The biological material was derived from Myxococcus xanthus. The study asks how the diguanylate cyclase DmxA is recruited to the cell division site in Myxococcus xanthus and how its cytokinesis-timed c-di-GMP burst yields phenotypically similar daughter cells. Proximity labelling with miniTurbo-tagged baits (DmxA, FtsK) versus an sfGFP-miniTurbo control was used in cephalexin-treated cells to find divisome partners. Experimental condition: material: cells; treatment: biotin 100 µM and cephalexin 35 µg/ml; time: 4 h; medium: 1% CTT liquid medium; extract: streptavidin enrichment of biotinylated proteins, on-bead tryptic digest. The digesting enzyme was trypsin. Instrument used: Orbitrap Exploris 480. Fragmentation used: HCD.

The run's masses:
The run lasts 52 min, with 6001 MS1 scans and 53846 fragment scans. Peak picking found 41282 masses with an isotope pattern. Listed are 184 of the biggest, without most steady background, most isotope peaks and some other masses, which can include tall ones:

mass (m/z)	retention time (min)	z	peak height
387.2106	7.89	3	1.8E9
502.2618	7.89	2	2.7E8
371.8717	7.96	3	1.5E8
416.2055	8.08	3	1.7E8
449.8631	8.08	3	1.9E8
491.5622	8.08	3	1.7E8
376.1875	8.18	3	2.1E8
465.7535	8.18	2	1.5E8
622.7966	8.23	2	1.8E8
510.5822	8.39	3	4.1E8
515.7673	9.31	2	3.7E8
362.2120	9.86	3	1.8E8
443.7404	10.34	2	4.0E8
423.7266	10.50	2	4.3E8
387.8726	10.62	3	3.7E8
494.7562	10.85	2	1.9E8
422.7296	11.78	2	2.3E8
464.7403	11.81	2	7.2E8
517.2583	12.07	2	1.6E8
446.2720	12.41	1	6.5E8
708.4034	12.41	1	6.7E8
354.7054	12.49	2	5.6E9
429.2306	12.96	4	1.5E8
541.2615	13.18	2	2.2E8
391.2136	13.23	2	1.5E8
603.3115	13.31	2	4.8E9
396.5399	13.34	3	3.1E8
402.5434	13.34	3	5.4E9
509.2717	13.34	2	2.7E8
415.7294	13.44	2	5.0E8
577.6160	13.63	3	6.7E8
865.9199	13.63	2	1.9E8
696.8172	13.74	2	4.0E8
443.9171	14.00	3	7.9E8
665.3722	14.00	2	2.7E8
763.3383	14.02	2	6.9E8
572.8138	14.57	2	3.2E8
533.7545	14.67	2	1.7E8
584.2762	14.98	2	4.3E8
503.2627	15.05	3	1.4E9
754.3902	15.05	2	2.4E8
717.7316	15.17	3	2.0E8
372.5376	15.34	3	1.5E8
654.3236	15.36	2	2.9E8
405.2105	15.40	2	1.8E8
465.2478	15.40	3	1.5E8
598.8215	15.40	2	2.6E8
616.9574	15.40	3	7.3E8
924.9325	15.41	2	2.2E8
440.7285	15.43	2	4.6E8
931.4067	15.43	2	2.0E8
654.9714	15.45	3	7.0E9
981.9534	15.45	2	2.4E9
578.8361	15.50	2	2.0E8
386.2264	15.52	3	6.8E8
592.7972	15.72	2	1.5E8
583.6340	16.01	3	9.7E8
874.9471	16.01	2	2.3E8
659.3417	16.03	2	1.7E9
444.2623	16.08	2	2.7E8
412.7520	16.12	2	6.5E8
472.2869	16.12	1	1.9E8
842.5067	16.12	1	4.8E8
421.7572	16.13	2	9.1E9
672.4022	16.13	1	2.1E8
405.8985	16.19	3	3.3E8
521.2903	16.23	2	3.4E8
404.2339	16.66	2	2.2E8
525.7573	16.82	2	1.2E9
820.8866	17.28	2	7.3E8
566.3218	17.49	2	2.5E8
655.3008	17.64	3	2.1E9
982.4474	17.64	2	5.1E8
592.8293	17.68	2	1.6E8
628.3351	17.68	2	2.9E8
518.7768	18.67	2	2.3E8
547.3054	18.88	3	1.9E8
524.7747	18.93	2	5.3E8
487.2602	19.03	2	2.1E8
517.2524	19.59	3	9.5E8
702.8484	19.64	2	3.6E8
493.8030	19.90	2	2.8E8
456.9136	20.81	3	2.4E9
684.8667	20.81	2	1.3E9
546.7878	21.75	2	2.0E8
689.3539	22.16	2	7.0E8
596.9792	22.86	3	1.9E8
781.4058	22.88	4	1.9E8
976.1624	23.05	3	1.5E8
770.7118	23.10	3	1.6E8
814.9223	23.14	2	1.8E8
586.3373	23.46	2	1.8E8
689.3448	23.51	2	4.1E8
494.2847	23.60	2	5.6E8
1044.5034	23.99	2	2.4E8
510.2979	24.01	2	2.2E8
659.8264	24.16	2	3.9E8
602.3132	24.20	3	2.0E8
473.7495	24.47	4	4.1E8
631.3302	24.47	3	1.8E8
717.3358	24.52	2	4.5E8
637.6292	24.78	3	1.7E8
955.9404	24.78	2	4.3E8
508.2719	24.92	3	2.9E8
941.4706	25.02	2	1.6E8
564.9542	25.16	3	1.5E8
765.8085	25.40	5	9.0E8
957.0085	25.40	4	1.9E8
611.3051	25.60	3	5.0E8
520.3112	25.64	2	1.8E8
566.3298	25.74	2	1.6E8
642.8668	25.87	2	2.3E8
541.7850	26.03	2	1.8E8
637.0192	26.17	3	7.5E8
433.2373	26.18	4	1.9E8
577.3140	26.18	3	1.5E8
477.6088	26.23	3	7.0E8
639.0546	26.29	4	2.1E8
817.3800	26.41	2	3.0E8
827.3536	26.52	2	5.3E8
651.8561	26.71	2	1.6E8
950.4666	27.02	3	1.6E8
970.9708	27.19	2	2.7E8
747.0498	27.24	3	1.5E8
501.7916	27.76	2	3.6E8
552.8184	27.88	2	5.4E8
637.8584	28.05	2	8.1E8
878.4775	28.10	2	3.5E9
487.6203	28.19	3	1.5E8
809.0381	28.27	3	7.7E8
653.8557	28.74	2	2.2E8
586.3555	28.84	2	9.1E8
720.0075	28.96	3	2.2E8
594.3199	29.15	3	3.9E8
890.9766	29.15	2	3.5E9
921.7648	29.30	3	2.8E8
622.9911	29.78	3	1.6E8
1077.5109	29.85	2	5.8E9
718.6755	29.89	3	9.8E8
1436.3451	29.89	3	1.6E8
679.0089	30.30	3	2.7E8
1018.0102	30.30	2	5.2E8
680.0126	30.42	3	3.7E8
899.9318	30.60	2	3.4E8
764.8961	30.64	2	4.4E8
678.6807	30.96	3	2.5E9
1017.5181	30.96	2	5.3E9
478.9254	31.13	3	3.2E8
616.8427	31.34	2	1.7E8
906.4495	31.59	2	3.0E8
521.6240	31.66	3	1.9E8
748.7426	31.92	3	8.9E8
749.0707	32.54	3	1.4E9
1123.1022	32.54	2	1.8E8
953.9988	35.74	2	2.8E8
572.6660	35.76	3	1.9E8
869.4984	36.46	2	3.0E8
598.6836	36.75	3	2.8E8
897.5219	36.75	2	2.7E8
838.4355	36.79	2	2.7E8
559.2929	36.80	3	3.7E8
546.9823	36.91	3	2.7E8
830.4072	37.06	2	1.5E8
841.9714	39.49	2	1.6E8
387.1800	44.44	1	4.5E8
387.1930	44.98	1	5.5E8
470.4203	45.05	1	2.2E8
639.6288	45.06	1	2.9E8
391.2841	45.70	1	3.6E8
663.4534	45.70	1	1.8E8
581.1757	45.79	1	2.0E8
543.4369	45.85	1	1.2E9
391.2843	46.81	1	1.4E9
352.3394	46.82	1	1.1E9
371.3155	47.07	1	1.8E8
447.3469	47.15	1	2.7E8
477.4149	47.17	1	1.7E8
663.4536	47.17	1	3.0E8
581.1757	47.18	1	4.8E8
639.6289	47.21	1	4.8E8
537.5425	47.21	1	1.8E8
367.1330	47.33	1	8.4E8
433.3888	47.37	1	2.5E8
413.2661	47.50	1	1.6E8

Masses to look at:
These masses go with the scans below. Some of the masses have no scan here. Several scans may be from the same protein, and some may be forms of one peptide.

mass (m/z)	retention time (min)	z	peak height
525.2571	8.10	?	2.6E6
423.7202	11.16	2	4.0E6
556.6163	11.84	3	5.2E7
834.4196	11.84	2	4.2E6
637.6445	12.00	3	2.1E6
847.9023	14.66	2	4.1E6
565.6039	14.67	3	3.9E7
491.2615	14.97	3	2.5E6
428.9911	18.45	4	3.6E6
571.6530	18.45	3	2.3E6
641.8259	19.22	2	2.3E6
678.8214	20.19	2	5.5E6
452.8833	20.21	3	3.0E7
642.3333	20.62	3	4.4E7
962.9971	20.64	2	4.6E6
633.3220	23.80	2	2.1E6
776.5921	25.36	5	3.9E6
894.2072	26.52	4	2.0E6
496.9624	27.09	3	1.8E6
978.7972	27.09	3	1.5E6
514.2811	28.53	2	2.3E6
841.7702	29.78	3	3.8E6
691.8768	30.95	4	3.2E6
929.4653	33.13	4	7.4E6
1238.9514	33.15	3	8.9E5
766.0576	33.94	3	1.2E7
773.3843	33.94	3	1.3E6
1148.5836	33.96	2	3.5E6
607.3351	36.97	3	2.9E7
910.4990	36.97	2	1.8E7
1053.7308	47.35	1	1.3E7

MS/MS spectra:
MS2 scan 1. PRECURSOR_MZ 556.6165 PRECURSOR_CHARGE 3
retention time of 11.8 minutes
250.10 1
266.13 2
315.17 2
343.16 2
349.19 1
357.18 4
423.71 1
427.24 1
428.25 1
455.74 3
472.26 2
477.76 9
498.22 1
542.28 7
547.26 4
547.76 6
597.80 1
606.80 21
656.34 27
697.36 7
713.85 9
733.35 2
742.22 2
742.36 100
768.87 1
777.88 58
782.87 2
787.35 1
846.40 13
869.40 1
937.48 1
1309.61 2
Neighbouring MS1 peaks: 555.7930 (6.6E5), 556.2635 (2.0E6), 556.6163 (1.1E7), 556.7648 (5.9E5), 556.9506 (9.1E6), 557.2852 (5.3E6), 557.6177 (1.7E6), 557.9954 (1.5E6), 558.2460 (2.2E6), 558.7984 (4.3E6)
Interpretation: LAGDVEETRPGAPAER - confident, 99%
Fragment assignments: y4 at 472.26, y7 at 697.36, y7^2 at 349.19, y8^2 at 427.24, y9^2 at 477.76, y10^2 at 542.28, y11^2 at 606.80, y12^2 at 656.34, y13^2 at 713.85, y14^2 at 742.36, y15^2 at 777.88, b4 at 357.18, y9-NH3 at 937.48, y11-H2O^2 at 597.80, y14-H2O^2 at 733.35, y15-H2O^2 at 768.87, int(AGDV) at 343.16

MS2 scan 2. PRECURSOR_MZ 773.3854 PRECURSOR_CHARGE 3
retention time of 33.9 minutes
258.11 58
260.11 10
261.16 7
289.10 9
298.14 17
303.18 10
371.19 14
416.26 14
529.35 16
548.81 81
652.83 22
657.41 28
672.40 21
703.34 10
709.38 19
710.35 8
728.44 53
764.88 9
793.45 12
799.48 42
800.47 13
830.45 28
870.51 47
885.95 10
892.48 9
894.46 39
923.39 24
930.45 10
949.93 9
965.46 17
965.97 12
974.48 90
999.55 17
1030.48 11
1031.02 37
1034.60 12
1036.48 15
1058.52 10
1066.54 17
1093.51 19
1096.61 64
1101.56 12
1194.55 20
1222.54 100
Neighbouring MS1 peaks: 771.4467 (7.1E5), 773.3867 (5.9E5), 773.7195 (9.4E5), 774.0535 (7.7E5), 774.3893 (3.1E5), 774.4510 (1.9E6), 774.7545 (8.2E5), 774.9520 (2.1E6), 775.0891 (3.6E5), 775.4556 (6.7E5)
Interpretation: DAALC[+57.0215]QLELGEPEAAAQLLQR with a sodium ion in place of a proton (+21.982 Da) (unlocalised) - probable, 90%
Fragment assignments: y2 at 303.18, y3 at 416.26, y4 at 529.35, y5 at 657.41, y6 at 728.44, y7 at 799.48, y8 at 870.51, y9 at 999.55, y10 at 1096.61, y10^2 at 548.81, y12^2 at 652.83, y13^2 at 709.38, y15^2 at 830.45, y16^2 at 894.46, y17^2 at 974.48, y18^2 at 1031.02, y19^2 at 1066.54, b3 at 258.11, b4 at 371.19, b11 at 1222.54, y14-H2O^2 at 764.88, y16-NH3^2 at 885.95, y17-NH3^2 at 965.97, int(C[+57.0215]Q) at 289.10, int(PEA) at 298.14

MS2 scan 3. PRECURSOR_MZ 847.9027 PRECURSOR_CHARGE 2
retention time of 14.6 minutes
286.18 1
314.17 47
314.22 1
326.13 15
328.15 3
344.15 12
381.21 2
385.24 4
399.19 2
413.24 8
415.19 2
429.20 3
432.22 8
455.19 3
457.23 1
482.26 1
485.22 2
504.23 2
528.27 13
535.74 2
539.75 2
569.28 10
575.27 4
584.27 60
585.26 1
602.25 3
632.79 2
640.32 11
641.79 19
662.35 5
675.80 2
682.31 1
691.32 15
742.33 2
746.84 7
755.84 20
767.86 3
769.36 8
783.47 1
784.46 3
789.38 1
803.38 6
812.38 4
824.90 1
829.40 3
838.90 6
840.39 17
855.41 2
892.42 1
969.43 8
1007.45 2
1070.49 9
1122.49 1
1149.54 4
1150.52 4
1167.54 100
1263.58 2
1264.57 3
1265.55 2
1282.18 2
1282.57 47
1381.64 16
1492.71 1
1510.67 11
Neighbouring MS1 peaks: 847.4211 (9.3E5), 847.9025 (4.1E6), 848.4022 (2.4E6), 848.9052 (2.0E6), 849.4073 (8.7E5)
Interpretation: AIEVDPTEAEAHRDAA - confident, 99%
Fragment assignments: y4 at 432.22, y5 at 569.28, y6 at 640.32, y7 at 769.36, y8 at 840.39, y9 at 969.43, y9^2 at 485.22, y10 at 1070.49, y10^2 at 535.74, y11 at 1167.54, y11^2 at 584.27, y12 at 1282.57, y12^2 at 641.79, y13 at 1381.64, y13^2 at 691.32, y14 at 1510.67, y14^2 at 755.84, y15^2 at 812.38, b3 at 314.17, b4 at 413.24, b5 at 528.27, b8 at 855.41, b12 at 1263.58, b14^2 at 767.86, b15^2 at 803.38, y11-H2O at 1149.54, y11-NH3 at 1150.52, y11-H2O^2 at 575.27, y12-NH3 at 1265.55, y12-H2O^2 at 632.79, y13-H2O^2 at 682.31, y14-H2O^2 at 746.84, a3 at 286.18, a4 at 385.24, precursor-H2O^2 at 838.90, int(EVD-H2O) at 326.13, int(PTE) at 328.15, int(EVD) at 344.15, int(PTEA) at 399.19, int(IEVD) at 457.23

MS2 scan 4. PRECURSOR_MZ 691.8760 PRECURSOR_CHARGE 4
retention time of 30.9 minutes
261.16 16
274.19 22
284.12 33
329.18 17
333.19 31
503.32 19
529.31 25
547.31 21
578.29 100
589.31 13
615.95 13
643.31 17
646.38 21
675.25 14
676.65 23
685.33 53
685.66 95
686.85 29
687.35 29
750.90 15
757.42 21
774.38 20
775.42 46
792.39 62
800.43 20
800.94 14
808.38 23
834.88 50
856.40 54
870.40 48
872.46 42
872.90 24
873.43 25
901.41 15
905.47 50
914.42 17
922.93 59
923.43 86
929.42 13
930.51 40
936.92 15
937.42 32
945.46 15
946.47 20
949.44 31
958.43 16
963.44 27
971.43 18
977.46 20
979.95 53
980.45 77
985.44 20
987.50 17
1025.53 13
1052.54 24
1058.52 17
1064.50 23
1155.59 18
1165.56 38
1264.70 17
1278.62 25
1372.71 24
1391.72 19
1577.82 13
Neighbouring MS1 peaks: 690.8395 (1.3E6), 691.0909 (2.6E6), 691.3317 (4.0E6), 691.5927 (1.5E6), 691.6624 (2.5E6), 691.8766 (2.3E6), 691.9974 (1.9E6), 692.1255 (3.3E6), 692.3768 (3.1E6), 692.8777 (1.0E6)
Interpretation: LREYETIFLVKPDLTDDNVDKLK - probable, 90%
Fragment assignments: y4 at 503.32, y8 at 946.47, y12 at 1372.71, y12^2 at 686.85, y13^2 at 750.90, y14^2 at 800.43, y16^2 at 930.51, b6 at 792.39, b7 at 905.47, b8 at 1052.54, b10 at 1264.70, b6-H2O at 774.38
Probable co-eluting peptide: MKDQAIVC[+57.0215]NIGHFDNEIEVASLEK, 4+, precursor 690.84. Ions: y5 at 547.31, y6 at 646.38, b6 at 687.35, y7 at 775.42

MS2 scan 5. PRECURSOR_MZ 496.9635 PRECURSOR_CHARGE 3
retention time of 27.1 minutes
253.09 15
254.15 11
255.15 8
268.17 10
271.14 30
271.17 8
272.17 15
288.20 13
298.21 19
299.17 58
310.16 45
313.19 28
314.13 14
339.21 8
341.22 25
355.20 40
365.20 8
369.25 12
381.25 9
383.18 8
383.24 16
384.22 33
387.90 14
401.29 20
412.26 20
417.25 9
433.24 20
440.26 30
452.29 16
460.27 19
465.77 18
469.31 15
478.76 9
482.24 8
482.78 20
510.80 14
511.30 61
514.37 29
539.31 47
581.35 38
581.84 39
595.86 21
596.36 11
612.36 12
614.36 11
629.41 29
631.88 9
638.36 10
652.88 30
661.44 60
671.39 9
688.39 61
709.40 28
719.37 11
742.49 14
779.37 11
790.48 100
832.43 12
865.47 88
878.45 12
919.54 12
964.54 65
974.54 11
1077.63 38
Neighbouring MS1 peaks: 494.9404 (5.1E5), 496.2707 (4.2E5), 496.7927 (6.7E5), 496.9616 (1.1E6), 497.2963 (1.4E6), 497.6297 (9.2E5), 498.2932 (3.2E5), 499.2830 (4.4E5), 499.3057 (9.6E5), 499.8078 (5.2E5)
Interpretation: IANLLVK[+226.0776]AGHVK - probable, 90%
Fragment assignments: y3 at 383.24, y4 at 440.26, y5 at 511.30, y6 at 865.47, y6^2 at 433.24, y7 at 964.54, y7^2 at 482.78, y8 at 1077.63, y8^2 at 539.31, y9^2 at 595.86, y10^2 at 652.88, y11^2 at 688.39, b3 at 299.17, b4 at 412.26, a3 at 271.17, int(NLL) at 341.22, int(AGHV) at 365.20

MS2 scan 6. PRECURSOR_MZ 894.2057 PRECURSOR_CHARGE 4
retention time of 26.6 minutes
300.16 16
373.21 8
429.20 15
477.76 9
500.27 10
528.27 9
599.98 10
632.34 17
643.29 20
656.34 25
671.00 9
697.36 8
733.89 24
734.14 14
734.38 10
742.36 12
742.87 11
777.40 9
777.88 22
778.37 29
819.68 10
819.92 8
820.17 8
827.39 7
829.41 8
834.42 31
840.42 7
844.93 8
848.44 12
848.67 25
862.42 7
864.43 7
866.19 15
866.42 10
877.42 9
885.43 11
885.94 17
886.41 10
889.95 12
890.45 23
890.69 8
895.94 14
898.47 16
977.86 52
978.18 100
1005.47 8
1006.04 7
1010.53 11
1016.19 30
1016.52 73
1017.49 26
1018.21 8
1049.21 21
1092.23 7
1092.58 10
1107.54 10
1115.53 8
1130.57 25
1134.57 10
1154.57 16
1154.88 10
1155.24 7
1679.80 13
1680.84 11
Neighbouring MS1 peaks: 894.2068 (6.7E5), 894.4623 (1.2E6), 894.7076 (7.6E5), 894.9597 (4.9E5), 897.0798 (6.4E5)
Against scan 1, this peptide measures about 1905.97 Da heavier. Recurring here: scan 1's y7, y9^2, y12^2, y14^2 and y15^2.
Interpretation: LADEVDPETRPVLEDVKLAGDVEETRPGAPAER - probable, 90%
Fragment assignments: y7 at 697.36, y9^2 at 477.76, y12^2 at 656.34, y14^2 at 742.36, y15^2 at 777.88, y16^2 at 834.42, y17^2 at 898.47, y18^3 at 632.34, y27^3 at 977.86, y28^3 at 1016.19, y29^3 at 1049.21, y30^3 at 1092.23, y31^3 at 1130.57, b3 at 300.16, b4 at 429.20, b5 at 528.27, b6 at 643.29, b15 at 1679.80, b15^2 at 840.42, b16^2 at 889.95, b18^2 at 1010.53, a5 at 500.27, y15^2+i at 778.37, b16^2+i at 890.45, y28^3+i at 1016.52

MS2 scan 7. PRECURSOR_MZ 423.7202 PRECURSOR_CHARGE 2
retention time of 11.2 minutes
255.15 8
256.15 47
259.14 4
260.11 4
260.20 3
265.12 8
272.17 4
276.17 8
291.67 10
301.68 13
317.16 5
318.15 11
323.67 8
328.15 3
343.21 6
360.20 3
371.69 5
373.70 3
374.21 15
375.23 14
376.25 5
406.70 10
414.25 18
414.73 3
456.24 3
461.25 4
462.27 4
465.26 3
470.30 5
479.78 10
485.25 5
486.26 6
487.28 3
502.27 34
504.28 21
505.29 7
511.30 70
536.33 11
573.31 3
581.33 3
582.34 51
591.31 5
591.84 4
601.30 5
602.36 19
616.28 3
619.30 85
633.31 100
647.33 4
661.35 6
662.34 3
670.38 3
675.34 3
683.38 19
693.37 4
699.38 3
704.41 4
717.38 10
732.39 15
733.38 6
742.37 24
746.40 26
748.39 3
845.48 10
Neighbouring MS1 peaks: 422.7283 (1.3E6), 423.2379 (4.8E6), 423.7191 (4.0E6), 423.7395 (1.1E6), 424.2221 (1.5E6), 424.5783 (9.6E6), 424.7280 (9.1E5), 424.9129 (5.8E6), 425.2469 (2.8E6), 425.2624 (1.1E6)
Interpretation: NLDEVTR - confident, 99%
Fragment assignments: y2 at 276.17, y3 at 375.23, y4 at 504.28, y5 at 619.30, y6 at 732.39, y2-NH3 at 259.14, y4-H2O at 486.26, y5-H2O at 601.30

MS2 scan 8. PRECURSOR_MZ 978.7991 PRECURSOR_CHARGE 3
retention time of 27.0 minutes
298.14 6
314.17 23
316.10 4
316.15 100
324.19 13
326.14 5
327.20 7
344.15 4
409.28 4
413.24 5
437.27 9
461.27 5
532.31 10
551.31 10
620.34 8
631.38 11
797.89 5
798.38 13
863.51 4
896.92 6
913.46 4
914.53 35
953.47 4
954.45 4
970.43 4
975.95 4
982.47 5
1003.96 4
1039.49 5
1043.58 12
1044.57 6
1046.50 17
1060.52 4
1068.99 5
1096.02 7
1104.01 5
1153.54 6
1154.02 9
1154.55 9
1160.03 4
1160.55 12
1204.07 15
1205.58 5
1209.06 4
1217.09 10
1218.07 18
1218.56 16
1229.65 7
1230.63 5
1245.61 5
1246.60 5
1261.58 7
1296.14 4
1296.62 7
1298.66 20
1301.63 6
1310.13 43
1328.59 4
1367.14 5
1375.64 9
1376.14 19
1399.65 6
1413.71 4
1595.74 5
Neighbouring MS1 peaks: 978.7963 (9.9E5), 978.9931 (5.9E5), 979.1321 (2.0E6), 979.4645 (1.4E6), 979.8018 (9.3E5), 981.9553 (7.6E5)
Compared with scan 3, this peptide measures about 1239.58 Da heavier. The peaks in common include that scan's b3 and b4. Shifted by that mass, divided by the ion's charge: that scan's y11^2 to 1204.07 (y22^2 here), y12^2 to 1261.58 (y23^2 here), y14^2 to 1375.64 (y25^2 here).
Interpretation: AIEVDPTEAEAHRDAALC[+57.0215]QLELGEPEA - probable, 90%
Fragment assignments: y3 at 316.15, y22^2 at 1204.07, y23^2 at 1261.58, y25^2 at 1375.64, b3 at 314.17, b4 at 413.24, b19^2 at 1039.49, b20^2 at 1096.02, b21^2 at 1160.55, b22^2 at 1217.09, b23^2 at 1245.61, b24^2 at 1310.13, y3-H2O at 298.14, y25-NH3^2 at 1367.14, b24-NH3^2 at 1301.63, int(EVD-H2O) at 326.14, int(EVD) at 344.15, y25^2+i at 1376.14

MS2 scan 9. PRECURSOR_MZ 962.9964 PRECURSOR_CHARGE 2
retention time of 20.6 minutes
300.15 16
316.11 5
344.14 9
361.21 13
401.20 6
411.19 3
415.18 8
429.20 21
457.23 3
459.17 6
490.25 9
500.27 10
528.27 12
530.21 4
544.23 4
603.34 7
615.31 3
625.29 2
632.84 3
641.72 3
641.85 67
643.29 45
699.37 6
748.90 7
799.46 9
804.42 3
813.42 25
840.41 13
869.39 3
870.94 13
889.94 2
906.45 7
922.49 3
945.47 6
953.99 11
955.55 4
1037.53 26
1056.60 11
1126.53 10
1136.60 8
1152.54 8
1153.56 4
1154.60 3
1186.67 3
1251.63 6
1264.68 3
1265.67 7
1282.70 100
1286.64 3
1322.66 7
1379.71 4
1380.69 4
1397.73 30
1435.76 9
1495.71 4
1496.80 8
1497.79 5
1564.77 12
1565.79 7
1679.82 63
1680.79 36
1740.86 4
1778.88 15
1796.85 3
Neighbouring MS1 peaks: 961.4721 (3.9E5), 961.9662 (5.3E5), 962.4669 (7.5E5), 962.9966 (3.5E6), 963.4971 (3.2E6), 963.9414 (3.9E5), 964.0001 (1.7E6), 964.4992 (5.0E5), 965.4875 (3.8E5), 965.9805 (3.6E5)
Against scan 6, this peptide measures about 1648.82 Da lighter. Recurring here: scan 6's b3, b4, b5, b6, b15, b15^2 and b16^2.
Interpretation: LADEVDPETRPVLEDVK - confident, 99%
Fragment assignments: y3 at 361.21, y4 at 490.25, y5 at 603.34, y7 at 799.46, y8 at 955.55, y9 at 1056.60, y11 at 1282.70, y11^2 at 641.85, y12 at 1397.73, y12^2 at 699.37, y13 at 1496.80, y13^2 at 748.90, y14^2 at 813.42, y15 at 1740.86, y15^2 at 870.94, y16^2 at 906.45, b3 at 300.15, b4 at 429.20, b5 at 528.27, b6 at 643.29, b8 at 869.39, b10 at 1126.53, b12 at 1322.66, b14 at 1564.77, b15 at 1679.82, b15^2 at 840.41, b16 at 1778.88, b16^2 at 889.94, y11-H2O at 1264.68, y11-NH3 at 1265.67, y11-H2O^2 at 632.84, y12-H2O at 1379.71, y12-NH3 at 1380.69, y14-H2O^2 at 804.42, b4-H2O at 411.19, a4 at 401.20, a5 at 500.27, precursor-H2O^2 at 953.99, int(ADE) at 316.11, int(DEV) at 344.14, int(ADEV) at 415.18, int(VLED) at 457.23, int(DEVD) at 459.17

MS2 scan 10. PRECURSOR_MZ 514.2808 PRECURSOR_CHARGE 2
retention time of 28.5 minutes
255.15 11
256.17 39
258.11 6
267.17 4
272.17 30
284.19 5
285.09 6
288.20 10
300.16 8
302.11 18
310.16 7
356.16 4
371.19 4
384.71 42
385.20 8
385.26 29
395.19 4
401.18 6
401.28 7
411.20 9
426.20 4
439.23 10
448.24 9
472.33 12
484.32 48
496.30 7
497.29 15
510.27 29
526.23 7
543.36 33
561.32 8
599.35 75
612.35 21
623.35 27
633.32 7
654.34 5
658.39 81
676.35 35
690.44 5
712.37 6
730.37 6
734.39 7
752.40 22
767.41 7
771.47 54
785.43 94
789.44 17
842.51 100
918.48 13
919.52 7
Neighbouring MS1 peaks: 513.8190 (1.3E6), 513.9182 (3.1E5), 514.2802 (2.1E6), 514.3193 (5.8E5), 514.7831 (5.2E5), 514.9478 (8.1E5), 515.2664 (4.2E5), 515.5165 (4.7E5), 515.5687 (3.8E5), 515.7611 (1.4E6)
Interpretation: EIWDVLPR - probable, 95%
Fragment assignments: y2 at 272.17, y3 at 385.26, y4 at 484.32, y5 at 599.35, y6 at 785.43, y2-NH3 at 255.15, y6-NH3^2 at 384.71, b3-H2O at 411.20, b4-H2O at 526.23, int(WDV) at 401.18

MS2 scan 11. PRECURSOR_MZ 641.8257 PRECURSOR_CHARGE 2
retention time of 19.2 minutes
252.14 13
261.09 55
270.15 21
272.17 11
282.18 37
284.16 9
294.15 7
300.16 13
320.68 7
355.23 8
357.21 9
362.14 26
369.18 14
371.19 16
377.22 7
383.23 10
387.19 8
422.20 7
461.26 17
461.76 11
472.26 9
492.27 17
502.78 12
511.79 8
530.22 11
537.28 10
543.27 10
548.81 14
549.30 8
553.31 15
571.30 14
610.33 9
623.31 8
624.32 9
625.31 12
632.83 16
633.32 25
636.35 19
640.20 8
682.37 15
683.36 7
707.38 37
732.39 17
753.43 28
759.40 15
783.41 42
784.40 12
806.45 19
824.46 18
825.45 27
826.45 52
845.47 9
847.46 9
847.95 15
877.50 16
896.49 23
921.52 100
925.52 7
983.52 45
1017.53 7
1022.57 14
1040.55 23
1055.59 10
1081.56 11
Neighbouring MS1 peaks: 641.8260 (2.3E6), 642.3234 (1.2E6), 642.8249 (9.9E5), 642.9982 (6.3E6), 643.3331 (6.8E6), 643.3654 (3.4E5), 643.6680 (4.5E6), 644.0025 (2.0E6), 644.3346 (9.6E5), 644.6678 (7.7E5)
Interpretation: METPAIPAPEAR - confident, 99%
Fragment assignments: y4 at 472.26, y6^2 at 320.68, y7 at 753.43, y7^2 at 377.22, y8 at 824.46, y9 at 921.52, y9^2 at 461.26, y10 at 1022.57, y10^2 at 511.79, b2 at 261.09, b3 at 362.14, b5 at 530.22, y6-NH3 at 623.31, y8-H2O at 806.45, y10-H2O^2 at 502.78, b6-H2O at 625.31, precursor-H2O^2 at 632.83, precursor-NH3^2 at 633.32, int(TPA-H2O) at 252.14, int(TPA) at 270.15, int(PAI) at 282.18, int(APEA) at 369.18, int(TPAI) at 383.23

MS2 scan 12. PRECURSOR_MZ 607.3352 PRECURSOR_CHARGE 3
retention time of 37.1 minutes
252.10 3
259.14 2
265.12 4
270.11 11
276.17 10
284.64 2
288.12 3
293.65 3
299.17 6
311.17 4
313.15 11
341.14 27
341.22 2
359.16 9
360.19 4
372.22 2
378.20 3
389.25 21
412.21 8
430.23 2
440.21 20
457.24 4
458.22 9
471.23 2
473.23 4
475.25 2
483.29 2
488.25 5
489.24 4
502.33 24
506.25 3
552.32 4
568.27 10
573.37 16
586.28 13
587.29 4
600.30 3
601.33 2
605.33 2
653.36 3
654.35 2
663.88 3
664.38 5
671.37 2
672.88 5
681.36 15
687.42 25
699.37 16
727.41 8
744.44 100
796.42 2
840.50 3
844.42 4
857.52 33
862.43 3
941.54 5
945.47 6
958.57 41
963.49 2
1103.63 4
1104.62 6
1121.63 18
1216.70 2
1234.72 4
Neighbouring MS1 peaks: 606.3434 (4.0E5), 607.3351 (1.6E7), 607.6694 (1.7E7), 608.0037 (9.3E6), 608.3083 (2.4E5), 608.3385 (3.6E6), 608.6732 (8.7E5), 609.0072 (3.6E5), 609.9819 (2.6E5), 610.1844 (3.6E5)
Interpretation: ESAAVQIYTLGNALLTR - confident, 99%
Fragment assignments: y2 at 276.17, y3 at 389.25, y4 at 502.33, y5 at 573.37, y6 at 687.42, y7 at 744.44, y8 at 857.52, y9 at 958.57, y10 at 1121.63, y11 at 1234.72, b3 at 288.12, b4 at 359.16, b5 at 458.22, b6 at 586.28, b7 at 699.37, b8 at 862.43, y2-NH3 at 259.14, y3-NH3 at 372.22, y7-NH3 at 727.41, y8-NH3 at 840.50, y9-NH3 at 941.54, y10-H2O at 1103.63, y10-H2O^2 at 552.32, y11-H2O at 1216.70, y12-H2O^2 at 672.88, b3-H2O at 270.11, b4-H2O at 341.14, b5-H2O at 440.21, b6-H2O at 568.27, b7-H2O at 681.36, b8-H2O at 844.42, b9-H2O at 945.47, a5 at 430.23, a7 at 671.37, precursor-H2O^3 at 601.33, int(YT) at 265.12, int(AVQ) at 299.17, int(VQI) at 341.22, int(IYT-H2O) at 360.19, int(IYT) at 378.20

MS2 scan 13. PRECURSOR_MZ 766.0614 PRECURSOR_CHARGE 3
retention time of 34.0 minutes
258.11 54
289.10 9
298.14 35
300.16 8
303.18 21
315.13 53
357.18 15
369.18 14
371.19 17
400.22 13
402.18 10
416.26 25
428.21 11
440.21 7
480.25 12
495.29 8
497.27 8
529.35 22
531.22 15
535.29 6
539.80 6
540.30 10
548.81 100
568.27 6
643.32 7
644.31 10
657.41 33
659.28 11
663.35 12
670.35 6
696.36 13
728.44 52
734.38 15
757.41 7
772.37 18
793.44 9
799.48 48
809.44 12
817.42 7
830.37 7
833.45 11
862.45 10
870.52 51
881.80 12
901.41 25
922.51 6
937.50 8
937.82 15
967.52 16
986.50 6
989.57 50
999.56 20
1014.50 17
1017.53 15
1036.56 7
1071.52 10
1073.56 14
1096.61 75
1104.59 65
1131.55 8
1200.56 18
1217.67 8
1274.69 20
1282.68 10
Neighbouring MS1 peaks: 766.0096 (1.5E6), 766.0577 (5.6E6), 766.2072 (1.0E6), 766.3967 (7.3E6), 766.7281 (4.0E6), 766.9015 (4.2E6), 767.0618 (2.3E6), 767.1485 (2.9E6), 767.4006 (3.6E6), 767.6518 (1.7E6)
Relative to scan 2, this peptide measures about 21.97 Da lighter. Recurring here: scan 2's y4, y5, y6, y7, y8, y9, y10 and y10^2. Shifted by that mass: scan 2's b11 to 1200.56.
Interpretation: DAALC[+57.0215]QLELGEPEAAAQLLQR - confident, 99%
Fragment assignments: y2 at 303.18, y3 at 416.26, y4 at 529.35, y5 at 657.41, y6 at 728.44, y7 at 799.48, y8 at 870.52, y9 at 999.56, y10 at 1096.61, y10^2 at 548.81, y12 at 1282.68, b3 at 258.11, b4 at 371.19, b5 at 531.22, b6 at 659.28, b7 at 772.37, b8 at 901.41, b9 at 1014.50, b10 at 1071.52, b11 at 1200.56, y10-H2O^2 at 539.80, y10-NH3^2 at 540.30, a9 at 986.50, int(C[+57.0215]Q) at 289.10, int(PEA) at 298.14, int(ELG) at 300.16, int(PEAA) at 369.18, int(LC[+57.0215]Q) at 402.18, int(PEAAA) at 440.21, int(PEAAAQ) at 568.27
Probable co-eluting peptide: GAADKVGAFAENPLGLQNFQNIIAQNHAR, 4+, precursor 766.90. Ions: b4 at 315.13, y6 at 696.36, y7 at 809.44, b9 at 817.42, b12 at 1131.55

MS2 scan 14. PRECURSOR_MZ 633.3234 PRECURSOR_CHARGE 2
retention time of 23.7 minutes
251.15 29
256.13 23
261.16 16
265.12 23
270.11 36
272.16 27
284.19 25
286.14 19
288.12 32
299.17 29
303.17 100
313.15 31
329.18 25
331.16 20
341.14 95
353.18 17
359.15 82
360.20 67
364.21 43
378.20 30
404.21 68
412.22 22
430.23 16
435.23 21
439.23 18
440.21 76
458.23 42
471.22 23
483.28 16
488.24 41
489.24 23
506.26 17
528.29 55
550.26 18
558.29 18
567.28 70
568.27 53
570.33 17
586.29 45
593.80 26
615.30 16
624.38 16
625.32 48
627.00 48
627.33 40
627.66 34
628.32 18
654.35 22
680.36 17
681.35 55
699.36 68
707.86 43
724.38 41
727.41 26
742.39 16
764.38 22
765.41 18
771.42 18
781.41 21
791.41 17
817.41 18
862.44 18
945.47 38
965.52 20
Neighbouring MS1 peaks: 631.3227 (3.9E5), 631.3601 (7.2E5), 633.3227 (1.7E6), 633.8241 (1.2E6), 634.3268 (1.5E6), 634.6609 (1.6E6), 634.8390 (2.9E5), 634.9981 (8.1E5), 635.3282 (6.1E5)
Against scan 12, this peptide measures about 554.35 Da lighter. Shared peaks include that scan's b3, b4, b5, b6, b7 and b8. Shifted by that mass: scan 12's y8 to 303.17 (y3 here), y9 to 404.21 (y4 here), y10 to 567.28 (y5 here), y11 to 680.36 (y6 here).
Interpretation: ESAAVQIYTLGN - confident, 99%
Fragment assignments: y3 at 303.17, y4 at 404.21, y5 at 567.28, y6 at 680.36, b3 at 288.12, b4 at 359.15, b5 at 458.23, b6 at 586.29, b7 at 699.36, b8 at 862.44, y3-NH3 at 286.14, y5-NH3 at 550.26, b3-H2O at 270.11, b4-H2O at 341.14, b5-H2O at 440.21, b6-H2O at 568.27, b7-H2O at 681.35, b9-H2O at 945.47, a4 at 331.16, a5 at 430.23, a6 at 558.29, int(YT) at 265.12, int(TLG) at 272.16, int(AVQ) at 299.17, int(SAAV) at 329.18, int(IYT) at 378.20, int(YTLG) at 435.23, int(QIYT) at 506.26

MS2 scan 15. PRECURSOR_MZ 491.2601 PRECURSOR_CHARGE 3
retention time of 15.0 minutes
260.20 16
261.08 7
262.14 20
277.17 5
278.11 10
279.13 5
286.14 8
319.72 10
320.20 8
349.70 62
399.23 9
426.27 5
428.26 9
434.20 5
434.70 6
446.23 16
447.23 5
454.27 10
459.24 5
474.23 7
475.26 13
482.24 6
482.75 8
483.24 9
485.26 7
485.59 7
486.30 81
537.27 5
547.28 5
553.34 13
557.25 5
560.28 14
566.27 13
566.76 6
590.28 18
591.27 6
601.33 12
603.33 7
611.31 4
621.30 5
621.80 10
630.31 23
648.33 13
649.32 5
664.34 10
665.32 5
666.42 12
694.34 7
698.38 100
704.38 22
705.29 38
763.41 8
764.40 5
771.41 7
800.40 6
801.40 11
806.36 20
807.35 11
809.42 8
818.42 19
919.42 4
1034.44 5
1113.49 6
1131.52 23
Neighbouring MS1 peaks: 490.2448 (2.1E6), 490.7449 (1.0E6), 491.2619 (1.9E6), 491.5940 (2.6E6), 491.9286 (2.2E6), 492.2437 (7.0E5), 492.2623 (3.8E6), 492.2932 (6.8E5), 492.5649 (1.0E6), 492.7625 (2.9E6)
Interpretation: LVKPDLTDDNVDK - confident, 99%
Fragment assignments: y2 at 262.14, y4 at 475.26, y5 at 590.28, y6 at 705.29, y7 at 806.36, y8 at 919.42, y10 at 1131.52, y10^2 at 566.27, y11^2 at 630.31, b5 at 553.34, b5^2 at 277.17, b6 at 666.42, y10-H2O at 1113.49, y10-H2O^2 at 557.25, y11-H2O^2 at 621.30, y11-NH3^2 at 621.80, b10-H2O^2 at 547.28, precursor-H2O^3 at 485.26, precursor-NH3^3 at 485.59, int(KPDL) at 454.27

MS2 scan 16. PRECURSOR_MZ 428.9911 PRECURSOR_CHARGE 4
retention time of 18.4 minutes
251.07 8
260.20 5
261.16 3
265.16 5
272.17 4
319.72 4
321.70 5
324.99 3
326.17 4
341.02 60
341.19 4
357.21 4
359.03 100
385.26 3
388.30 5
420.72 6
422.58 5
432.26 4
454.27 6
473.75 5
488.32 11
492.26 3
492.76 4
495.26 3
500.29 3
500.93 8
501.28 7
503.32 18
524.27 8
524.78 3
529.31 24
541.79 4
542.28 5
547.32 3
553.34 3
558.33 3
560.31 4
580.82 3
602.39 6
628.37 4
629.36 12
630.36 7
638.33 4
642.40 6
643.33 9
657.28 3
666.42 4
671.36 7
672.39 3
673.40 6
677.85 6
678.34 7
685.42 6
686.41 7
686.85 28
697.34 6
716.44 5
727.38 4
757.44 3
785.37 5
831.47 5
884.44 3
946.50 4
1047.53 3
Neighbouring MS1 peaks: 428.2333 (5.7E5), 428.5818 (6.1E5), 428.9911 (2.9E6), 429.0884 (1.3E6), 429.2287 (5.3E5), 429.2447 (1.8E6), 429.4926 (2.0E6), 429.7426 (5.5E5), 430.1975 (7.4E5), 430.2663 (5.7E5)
Relative to scan 15, the neutral mass is about 241.18 Da heavier. The peaks in common include that scan's b5 and b6. Shifted by that mass, divided by the ion's charge: scan 15's y2 to 503.32 (y4 here), y4 to 716.44 (y6 here), y5 to 831.47 (y7 here), y7 to 1047.53 (y9 here), y10^2 to 686.85 (y12^2 here).
Interpretation: LVKPDLTDDNVDKLK - confident, 99%
Fragment assignments: y2 at 260.20, y3 at 388.30, y4 at 503.32, y5 at 602.39, y6 at 716.44, y7 at 831.47, y8 at 946.50, y8^2 at 473.75, y9 at 1047.53, y9^2 at 524.27, y10^2 at 580.82, y11^2 at 638.33, y12^2 at 686.85, y13^3 at 500.93, b5 at 553.34, b6 at 666.42, b13^2 at 727.38, y12-H2O^2 at 677.85, y12-NH3^2 at 678.34, int(PDL) at 326.17, int(KPD) at 341.19, int(DKL) at 357.21, int(KPDL) at 454.27, int(PDLTDD) at 657.28

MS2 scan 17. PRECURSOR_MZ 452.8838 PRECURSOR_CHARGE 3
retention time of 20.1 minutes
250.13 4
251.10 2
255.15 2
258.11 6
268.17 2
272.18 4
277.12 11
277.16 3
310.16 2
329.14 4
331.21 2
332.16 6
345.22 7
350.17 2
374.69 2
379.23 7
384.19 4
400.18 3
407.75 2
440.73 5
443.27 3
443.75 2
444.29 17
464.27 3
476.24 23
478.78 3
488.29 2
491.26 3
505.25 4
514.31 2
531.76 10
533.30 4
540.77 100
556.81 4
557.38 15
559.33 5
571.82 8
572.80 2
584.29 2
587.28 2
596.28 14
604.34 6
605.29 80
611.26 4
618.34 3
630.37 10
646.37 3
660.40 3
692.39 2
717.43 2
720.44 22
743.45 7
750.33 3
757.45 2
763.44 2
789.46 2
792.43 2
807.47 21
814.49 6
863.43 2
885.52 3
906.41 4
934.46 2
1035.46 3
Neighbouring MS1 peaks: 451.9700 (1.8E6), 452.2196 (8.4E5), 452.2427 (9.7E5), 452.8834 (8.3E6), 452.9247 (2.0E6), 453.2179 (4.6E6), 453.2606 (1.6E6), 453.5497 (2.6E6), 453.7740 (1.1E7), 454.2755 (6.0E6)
Interpretation: FEEALRC[+57.0215]FER - confident, 99%
Fragment assignments: y4 at 611.26, y5^2 at 384.19, y6^2 at 440.73, y7^2 at 476.24, y8^2 at 540.77, y9^2 at 605.29, b2 at 277.12, b7 at 906.41, y5-NH3 at 750.33, y7-NH3 at 934.46, y8-H2O^2 at 531.76, y9-H2O^2 at 596.28
Probable co-eluting peptide: VSYLVAVR, 2+, precursor 453.77. Ions: y3 at 345.22, b3 at 350.17, y4 at 444.29, y5 at 557.38, y6 at 720.44, y7 at 807.47

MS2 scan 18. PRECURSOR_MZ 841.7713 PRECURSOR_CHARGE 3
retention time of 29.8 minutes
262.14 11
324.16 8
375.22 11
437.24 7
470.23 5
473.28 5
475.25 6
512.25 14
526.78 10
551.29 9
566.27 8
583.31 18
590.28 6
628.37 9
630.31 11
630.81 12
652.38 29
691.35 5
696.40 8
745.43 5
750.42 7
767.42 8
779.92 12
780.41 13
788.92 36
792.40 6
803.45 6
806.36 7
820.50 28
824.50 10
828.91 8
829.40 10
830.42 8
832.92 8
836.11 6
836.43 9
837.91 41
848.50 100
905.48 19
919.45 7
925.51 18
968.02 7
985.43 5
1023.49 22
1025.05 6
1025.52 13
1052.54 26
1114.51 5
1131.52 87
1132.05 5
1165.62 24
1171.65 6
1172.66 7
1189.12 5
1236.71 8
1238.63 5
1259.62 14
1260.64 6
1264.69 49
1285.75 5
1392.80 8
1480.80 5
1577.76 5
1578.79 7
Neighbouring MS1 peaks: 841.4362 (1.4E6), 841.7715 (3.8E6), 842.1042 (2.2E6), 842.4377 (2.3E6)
Relative to scan 4, the neutral mass is about 241.18 Da lighter. Shared peaks include scan 4's b6, b7, b8 and b10. Moved by the same mass, divided by the ion's charge: that scan's y4 to 262.14 (y2 here), y12 to 1131.52 (y10 here), y12^2 to 566.27 (y10^2 here), y13^2 to 630.31 (y11^2 here).
Interpretation: LREYETIFLVKPDLTDDNVDK - confident, 99%
Fragment assignments: y2 at 262.14, y4 at 475.25, y5 at 590.28, y7 at 806.36, y8 at 919.45, y10 at 1131.52, y10^2 at 566.27, y11 at 1259.62, y11^2 at 630.31, b5 at 691.35, b6 at 792.40, b7 at 905.48, b8 at 1052.54, b8^2 at 526.78, b9 at 1165.62, b9^2 at 583.31, b10 at 1264.69, b11 at 1392.80, b12^2 at 745.43, b17^2 at 1025.05, b20^2 at 1189.12, y10-NH3 at 1114.51, a10 at 1236.71, precursor-NH3^3 at 836.11, y11^2+i at 630.81

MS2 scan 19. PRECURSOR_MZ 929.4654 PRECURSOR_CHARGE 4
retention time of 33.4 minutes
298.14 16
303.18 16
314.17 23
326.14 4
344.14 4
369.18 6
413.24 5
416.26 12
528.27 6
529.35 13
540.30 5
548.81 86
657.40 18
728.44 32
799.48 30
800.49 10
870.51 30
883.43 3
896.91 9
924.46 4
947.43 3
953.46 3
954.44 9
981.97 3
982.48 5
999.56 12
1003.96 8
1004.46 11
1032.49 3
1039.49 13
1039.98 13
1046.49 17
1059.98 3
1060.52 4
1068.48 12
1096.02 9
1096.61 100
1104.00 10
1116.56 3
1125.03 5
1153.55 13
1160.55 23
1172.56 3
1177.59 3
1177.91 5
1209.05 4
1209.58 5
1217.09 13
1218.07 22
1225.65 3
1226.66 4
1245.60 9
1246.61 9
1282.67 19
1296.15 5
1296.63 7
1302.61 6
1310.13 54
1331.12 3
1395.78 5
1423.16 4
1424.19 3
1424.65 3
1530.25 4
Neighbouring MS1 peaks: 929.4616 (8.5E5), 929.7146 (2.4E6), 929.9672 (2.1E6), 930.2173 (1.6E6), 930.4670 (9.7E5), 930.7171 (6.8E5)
Compared with scan 8, this peptide measures about 780.46 Da heavier. Recurring here: that scan's b3, b4, b19^2, b20^2, b21^2, b22^2, b23^2 and b24^2. Shifted by that mass: that scan's y3 to 1096.61 (y10 here).
Interpretation: AIEVDPTEAEAHRDAALC[+57.0215]QLELGEPEAAAQLLQR - confident, 99%
Fragment assignments: y2 at 303.18, y3 at 416.26, y4 at 529.35, y5 at 657.40, y6 at 728.44, y7 at 799.48, y8 at 870.51, y9 at 999.56, y10 at 1096.61, y10^2 at 548.81, y11 at 1225.65, y12 at 1282.67, y13 at 1395.78, y32^3 at 1177.59, y32^4 at 883.43, b3 at 314.17, b4 at 413.24, b5 at 528.27, b19^2 at 1039.49, b20^2 at 1096.02, b21^2 at 1160.55, b22^2 at 1217.09, b23^2 at 1245.60, b24^2 at 1310.13, b26^2 at 1423.16, y10-NH3^2 at 540.30, int(PEA) at 298.14, int(EVD-H2O) at 326.14, int(EVD) at 344.14, int(PEAA) at 369.18, y11+i at 1226.66

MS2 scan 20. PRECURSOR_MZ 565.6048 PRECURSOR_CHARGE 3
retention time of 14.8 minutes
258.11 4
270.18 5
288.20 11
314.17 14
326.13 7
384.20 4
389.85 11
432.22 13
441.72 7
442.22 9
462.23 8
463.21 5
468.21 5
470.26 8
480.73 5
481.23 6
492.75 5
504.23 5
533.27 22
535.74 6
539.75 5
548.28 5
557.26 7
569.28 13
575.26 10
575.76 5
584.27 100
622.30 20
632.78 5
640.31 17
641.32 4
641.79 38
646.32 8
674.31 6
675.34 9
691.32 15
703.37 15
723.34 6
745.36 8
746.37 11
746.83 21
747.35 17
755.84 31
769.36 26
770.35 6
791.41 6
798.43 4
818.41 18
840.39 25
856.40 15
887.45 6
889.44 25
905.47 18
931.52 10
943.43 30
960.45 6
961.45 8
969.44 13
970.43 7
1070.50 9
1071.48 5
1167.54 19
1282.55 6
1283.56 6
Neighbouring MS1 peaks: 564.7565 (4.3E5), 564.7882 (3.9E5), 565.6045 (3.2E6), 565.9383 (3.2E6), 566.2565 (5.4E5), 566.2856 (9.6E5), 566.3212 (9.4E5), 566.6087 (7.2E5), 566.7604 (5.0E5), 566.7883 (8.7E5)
Same neutral mass as scan 3, in a different charge state and at about the same time. Shared peaks include scan 3's y10, y10^2, y11, y11^2, y12, y12^2, y13^2 and y14^2.
Interpretation: AIEVDPTEAEAHRDAA - confident, 99%
Fragment assignments: y4 at 432.22, y5 at 569.28, y6 at 640.31, y7 at 769.36, y8 at 840.39, y9 at 969.44, y10 at 1070.50, y10^2 at 535.74, y11 at 1167.54, y11^2 at 584.27, y12 at 1282.55, y12^2 at 641.79, y13^2 at 691.32, y14^2 at 755.84, y14^3 at 504.23, b3 at 314.17, y3-H2O at 258.11, y6-H2O at 622.30, y11-H2O^2 at 575.26, y11-NH3^2 at 575.76, y12-H2O^2 at 632.78, y14-H2O^2 at 746.83, y12+i at 1283.56

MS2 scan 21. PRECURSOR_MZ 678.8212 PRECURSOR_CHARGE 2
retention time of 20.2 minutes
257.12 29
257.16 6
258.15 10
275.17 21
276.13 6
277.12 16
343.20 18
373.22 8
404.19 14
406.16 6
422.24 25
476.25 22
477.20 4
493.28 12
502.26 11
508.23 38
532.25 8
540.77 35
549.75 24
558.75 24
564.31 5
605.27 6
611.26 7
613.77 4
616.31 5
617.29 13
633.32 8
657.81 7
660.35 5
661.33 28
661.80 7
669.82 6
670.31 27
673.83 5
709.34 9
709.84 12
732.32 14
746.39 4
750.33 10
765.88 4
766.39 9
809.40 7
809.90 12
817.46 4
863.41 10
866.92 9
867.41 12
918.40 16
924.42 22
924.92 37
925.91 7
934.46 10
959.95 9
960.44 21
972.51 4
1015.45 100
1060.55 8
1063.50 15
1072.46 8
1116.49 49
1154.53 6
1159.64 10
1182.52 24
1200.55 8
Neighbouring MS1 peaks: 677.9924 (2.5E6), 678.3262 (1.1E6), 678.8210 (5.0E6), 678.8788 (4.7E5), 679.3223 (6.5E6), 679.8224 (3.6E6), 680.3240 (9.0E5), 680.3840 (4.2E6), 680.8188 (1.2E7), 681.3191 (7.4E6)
Same neutral mass as scan 17, at another charge and at about the same time. Shared peaks include scan 17's b2, y4, y7^2 and y8^2.
Interpretation: FEEALRC[+57.0215]FER - confident, 99%
Fragment assignments: y4 at 611.26, y7^2 at 476.25, y8^2 at 540.77, b2 at 277.12, b3 at 406.16, b4 at 477.20, b6 at 746.39, b9 at 1182.52, y5-NH3 at 750.33, y6-NH3 at 863.41, y7-NH3 at 934.46, y8-NH3 at 1063.50, y8-NH3^2 at 532.25, a9 at 1154.53, precursor-H2O^2 at 669.82, precursor-NH3^2 at 670.31

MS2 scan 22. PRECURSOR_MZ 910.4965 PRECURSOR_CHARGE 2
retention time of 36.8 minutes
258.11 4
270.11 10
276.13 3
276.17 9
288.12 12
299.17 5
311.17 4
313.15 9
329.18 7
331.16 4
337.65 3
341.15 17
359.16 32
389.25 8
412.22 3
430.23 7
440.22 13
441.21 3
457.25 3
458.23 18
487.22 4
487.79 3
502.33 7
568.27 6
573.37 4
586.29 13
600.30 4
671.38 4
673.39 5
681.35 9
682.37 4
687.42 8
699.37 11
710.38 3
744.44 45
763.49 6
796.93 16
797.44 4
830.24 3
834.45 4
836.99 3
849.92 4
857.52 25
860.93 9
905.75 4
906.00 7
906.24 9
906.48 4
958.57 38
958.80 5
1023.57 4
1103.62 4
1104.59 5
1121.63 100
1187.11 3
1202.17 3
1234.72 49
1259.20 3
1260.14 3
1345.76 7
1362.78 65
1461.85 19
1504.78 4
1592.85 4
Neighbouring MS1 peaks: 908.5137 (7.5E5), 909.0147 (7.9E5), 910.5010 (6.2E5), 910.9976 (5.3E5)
The same neutral mass as scan 12, in a different charge state and at about the same time. The peaks in common include that scan's y4, y5, y6, y7, y8, y9, y10 and y11.
Interpretation: ESAAVQIYTLGNALLTR - confident, 99%
Fragment assignments: y2 at 276.17, y3 at 389.25, y4 at 502.33, y5 at 573.37, y6 at 687.42, y7 at 744.44, y8 at 857.52, y9 at 958.57, y10 at 1121.63, y11 at 1234.72, y12 at 1362.78, y13 at 1461.85, b3 at 288.12, b4 at 359.16, b5 at 458.23, b6 at 586.29, b7 at 699.37, y10-H2O at 1103.62, y10-NH3 at 1104.59, y12-NH3 at 1345.76, y12-NH3^2 at 673.39, b3-H2O at 270.11, b4-H2O at 341.15, b5-H2O at 440.22, b6-H2O at 568.27, b7-H2O at 681.35, a4 at 331.16, a5 at 430.23, a7 at 671.38, int(AVQ) at 299.17, int(SAAV) at 329.18

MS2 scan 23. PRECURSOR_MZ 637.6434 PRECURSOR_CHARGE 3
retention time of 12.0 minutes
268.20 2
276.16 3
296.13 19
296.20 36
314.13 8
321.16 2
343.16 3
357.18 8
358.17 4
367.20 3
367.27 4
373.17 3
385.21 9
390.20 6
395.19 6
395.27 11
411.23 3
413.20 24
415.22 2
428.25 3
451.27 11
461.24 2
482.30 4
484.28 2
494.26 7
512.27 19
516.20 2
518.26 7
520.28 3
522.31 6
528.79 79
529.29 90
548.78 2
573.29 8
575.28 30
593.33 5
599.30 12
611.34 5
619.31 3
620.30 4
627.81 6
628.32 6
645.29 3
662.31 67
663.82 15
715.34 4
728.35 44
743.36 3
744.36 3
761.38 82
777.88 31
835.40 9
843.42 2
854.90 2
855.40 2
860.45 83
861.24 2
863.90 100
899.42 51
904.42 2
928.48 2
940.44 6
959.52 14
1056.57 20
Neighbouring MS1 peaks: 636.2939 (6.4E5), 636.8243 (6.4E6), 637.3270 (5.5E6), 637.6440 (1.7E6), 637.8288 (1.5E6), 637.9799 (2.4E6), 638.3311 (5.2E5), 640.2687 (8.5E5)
Against scan 1, the neutral mass is about 243.08 Da heavier. Shared peaks include scan 1's b4. Shifted by that mass, divided by the ion's charge: that scan's y4 to 715.34 (y7 here), y7 to 940.44 (y10 here), y8^2 to 548.78 (y11^2 here), y9^2 to 599.30 (y12^2 here), y10^2 to 663.82 (y13^2 here).
Interpretation: LAGDVEETRPGAPAEREGG - confident, 99%
Fragment assignments: y7 at 715.34, y7^2 at 358.17, y10 at 940.44, y11^2 at 548.78, y12^2 at 599.30, y13^2 at 663.82, y14^2 at 728.35, y15^2 at 777.88, y16^2 at 835.40, y17^2 at 863.90, y18^2 at 899.42, b4 at 357.18, y17-H2O^2 at 854.90, int(AGDV) at 343.16, y17-H2O^2+i at 855.40

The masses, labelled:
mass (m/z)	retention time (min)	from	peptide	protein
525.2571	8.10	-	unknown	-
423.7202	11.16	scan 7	NLDEVTR	rpsF
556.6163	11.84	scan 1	LAGDVEETRPGAPAER	rpsF
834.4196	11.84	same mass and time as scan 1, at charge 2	LAGDVEETRPGAPAER	rpsF
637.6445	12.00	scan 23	LAGDVEETRPGAPAEREGG	rpsF
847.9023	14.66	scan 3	AIEVDPTEAEAHRDAA	Tetratricopeptide repeat protein (Q1D7F6)
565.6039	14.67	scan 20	AIEVDPTEAEAHRDAA	Tetratricopeptide repeat protein (Q1D7F6)
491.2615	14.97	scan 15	LVKPDLTDDNVDK	rpsF
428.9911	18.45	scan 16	LVKPDLTDDNVDKLK	rpsF
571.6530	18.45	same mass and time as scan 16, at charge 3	LVKPDLTDDNVDKLK	rpsF
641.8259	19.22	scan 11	METPAIPAPEAR	Branched-chain amino acid ABC transporter permease (A0A7Y4MQ68)
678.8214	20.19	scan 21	FEEALRC[+57.0215]FER	Tetratricopeptide repeat protein (Q1D7F6)
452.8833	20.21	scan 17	FEEALRC[+57.0215]FER	Tetratricopeptide repeat protein (Q1D7F6)
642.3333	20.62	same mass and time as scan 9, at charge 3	LADEVDPETRPVLEDVK	rpsF
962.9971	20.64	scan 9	LADEVDPETRPVLEDVK	rpsF
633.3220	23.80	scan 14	ESAAVQIYTLGN	Tetratricopeptide repeat protein (Q1D7F6)
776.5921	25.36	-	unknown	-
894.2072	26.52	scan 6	LADEVDPETRPVLEDVKLAGDVEETRPGAPAER	rpsF
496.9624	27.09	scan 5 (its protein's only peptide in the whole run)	IANLLVK[+226.0776]AGHVK	3-hydroxy-3-methylglutaryl coenzyme A reductase (A0AAE6G2Z3) (rests on one peptide)
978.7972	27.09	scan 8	AIEVDPTEAEAHRDAALC[+57.0215]QLELGEPEA	Tetratricopeptide repeat protein (Q1D7F6)
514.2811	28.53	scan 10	EIWDVLPR	Branched-chain amino acid ABC transporter permease (A0A7Y4MQ68)
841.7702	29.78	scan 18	LREYETIFLVKPDLTDDNVDK	rpsF
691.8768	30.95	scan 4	LREYETIFLVKPDLTDDNVDKLK	rpsF
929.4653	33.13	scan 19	AIEVDPTEAEAHRDAALC[+57.0215]QLELGEPEAAAQLLQR	Tetratricopeptide repeat protein (Q1D7F6)
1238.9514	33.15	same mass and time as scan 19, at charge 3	AIEVDPTEAEAHRDAALC[+57.0215]QLELGEPEAAAQLLQR	Tetratricopeptide repeat protein (Q1D7F6)
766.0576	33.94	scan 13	DAALC[+57.0215]QLELGEPEAAAQLLQR	Tetratricopeptide repeat protein (Q1D7F6)
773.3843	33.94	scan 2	DAALC[+57.0215]QLELGEPEAAAQLLQR with a sodium ion in place of a proton (+21.982 Da); the site is not settled	Tetratricopeptide repeat protein (Q1D7F6)
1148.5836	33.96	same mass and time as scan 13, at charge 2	DAALC[+57.0215]QLELGEPEAAAQLLQR	Tetratricopeptide repeat protein (Q1D7F6)
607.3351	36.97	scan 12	ESAAVQIYTLGNALLTR	Tetratricopeptide repeat protein (Q1D7F6)
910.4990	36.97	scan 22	ESAAVQIYTLGNALLTR	Tetratricopeptide repeat protein (Q1D7F6)
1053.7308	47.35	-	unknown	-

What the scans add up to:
- Scans 1, 4, 6, 7, 9, 15, 16, 18 and 23: 9 peptides of Small ribosomal subunit protein bS6 (rpsF, Q1D291). These scans cover residues 10-32, 90-96 and 102-137 of its 158 residues.
- Scans 2, 3, 8, 12, 13, 14, 17, 19, 20, 21 and 22: 7 peptides of Tetratricopeptide repeat protein (MXAN_3218, Q1D7F6). These scans cover residues 55-98 and 110-126 of its 188 residues.
- Scans 10 and 11: 2 peptides of Branched-chain amino acid ABC transporter permease (HNV28_07320, A0A7Y4MQ68). These scans cover residues 1-12 and 337-344 of its 354 residues.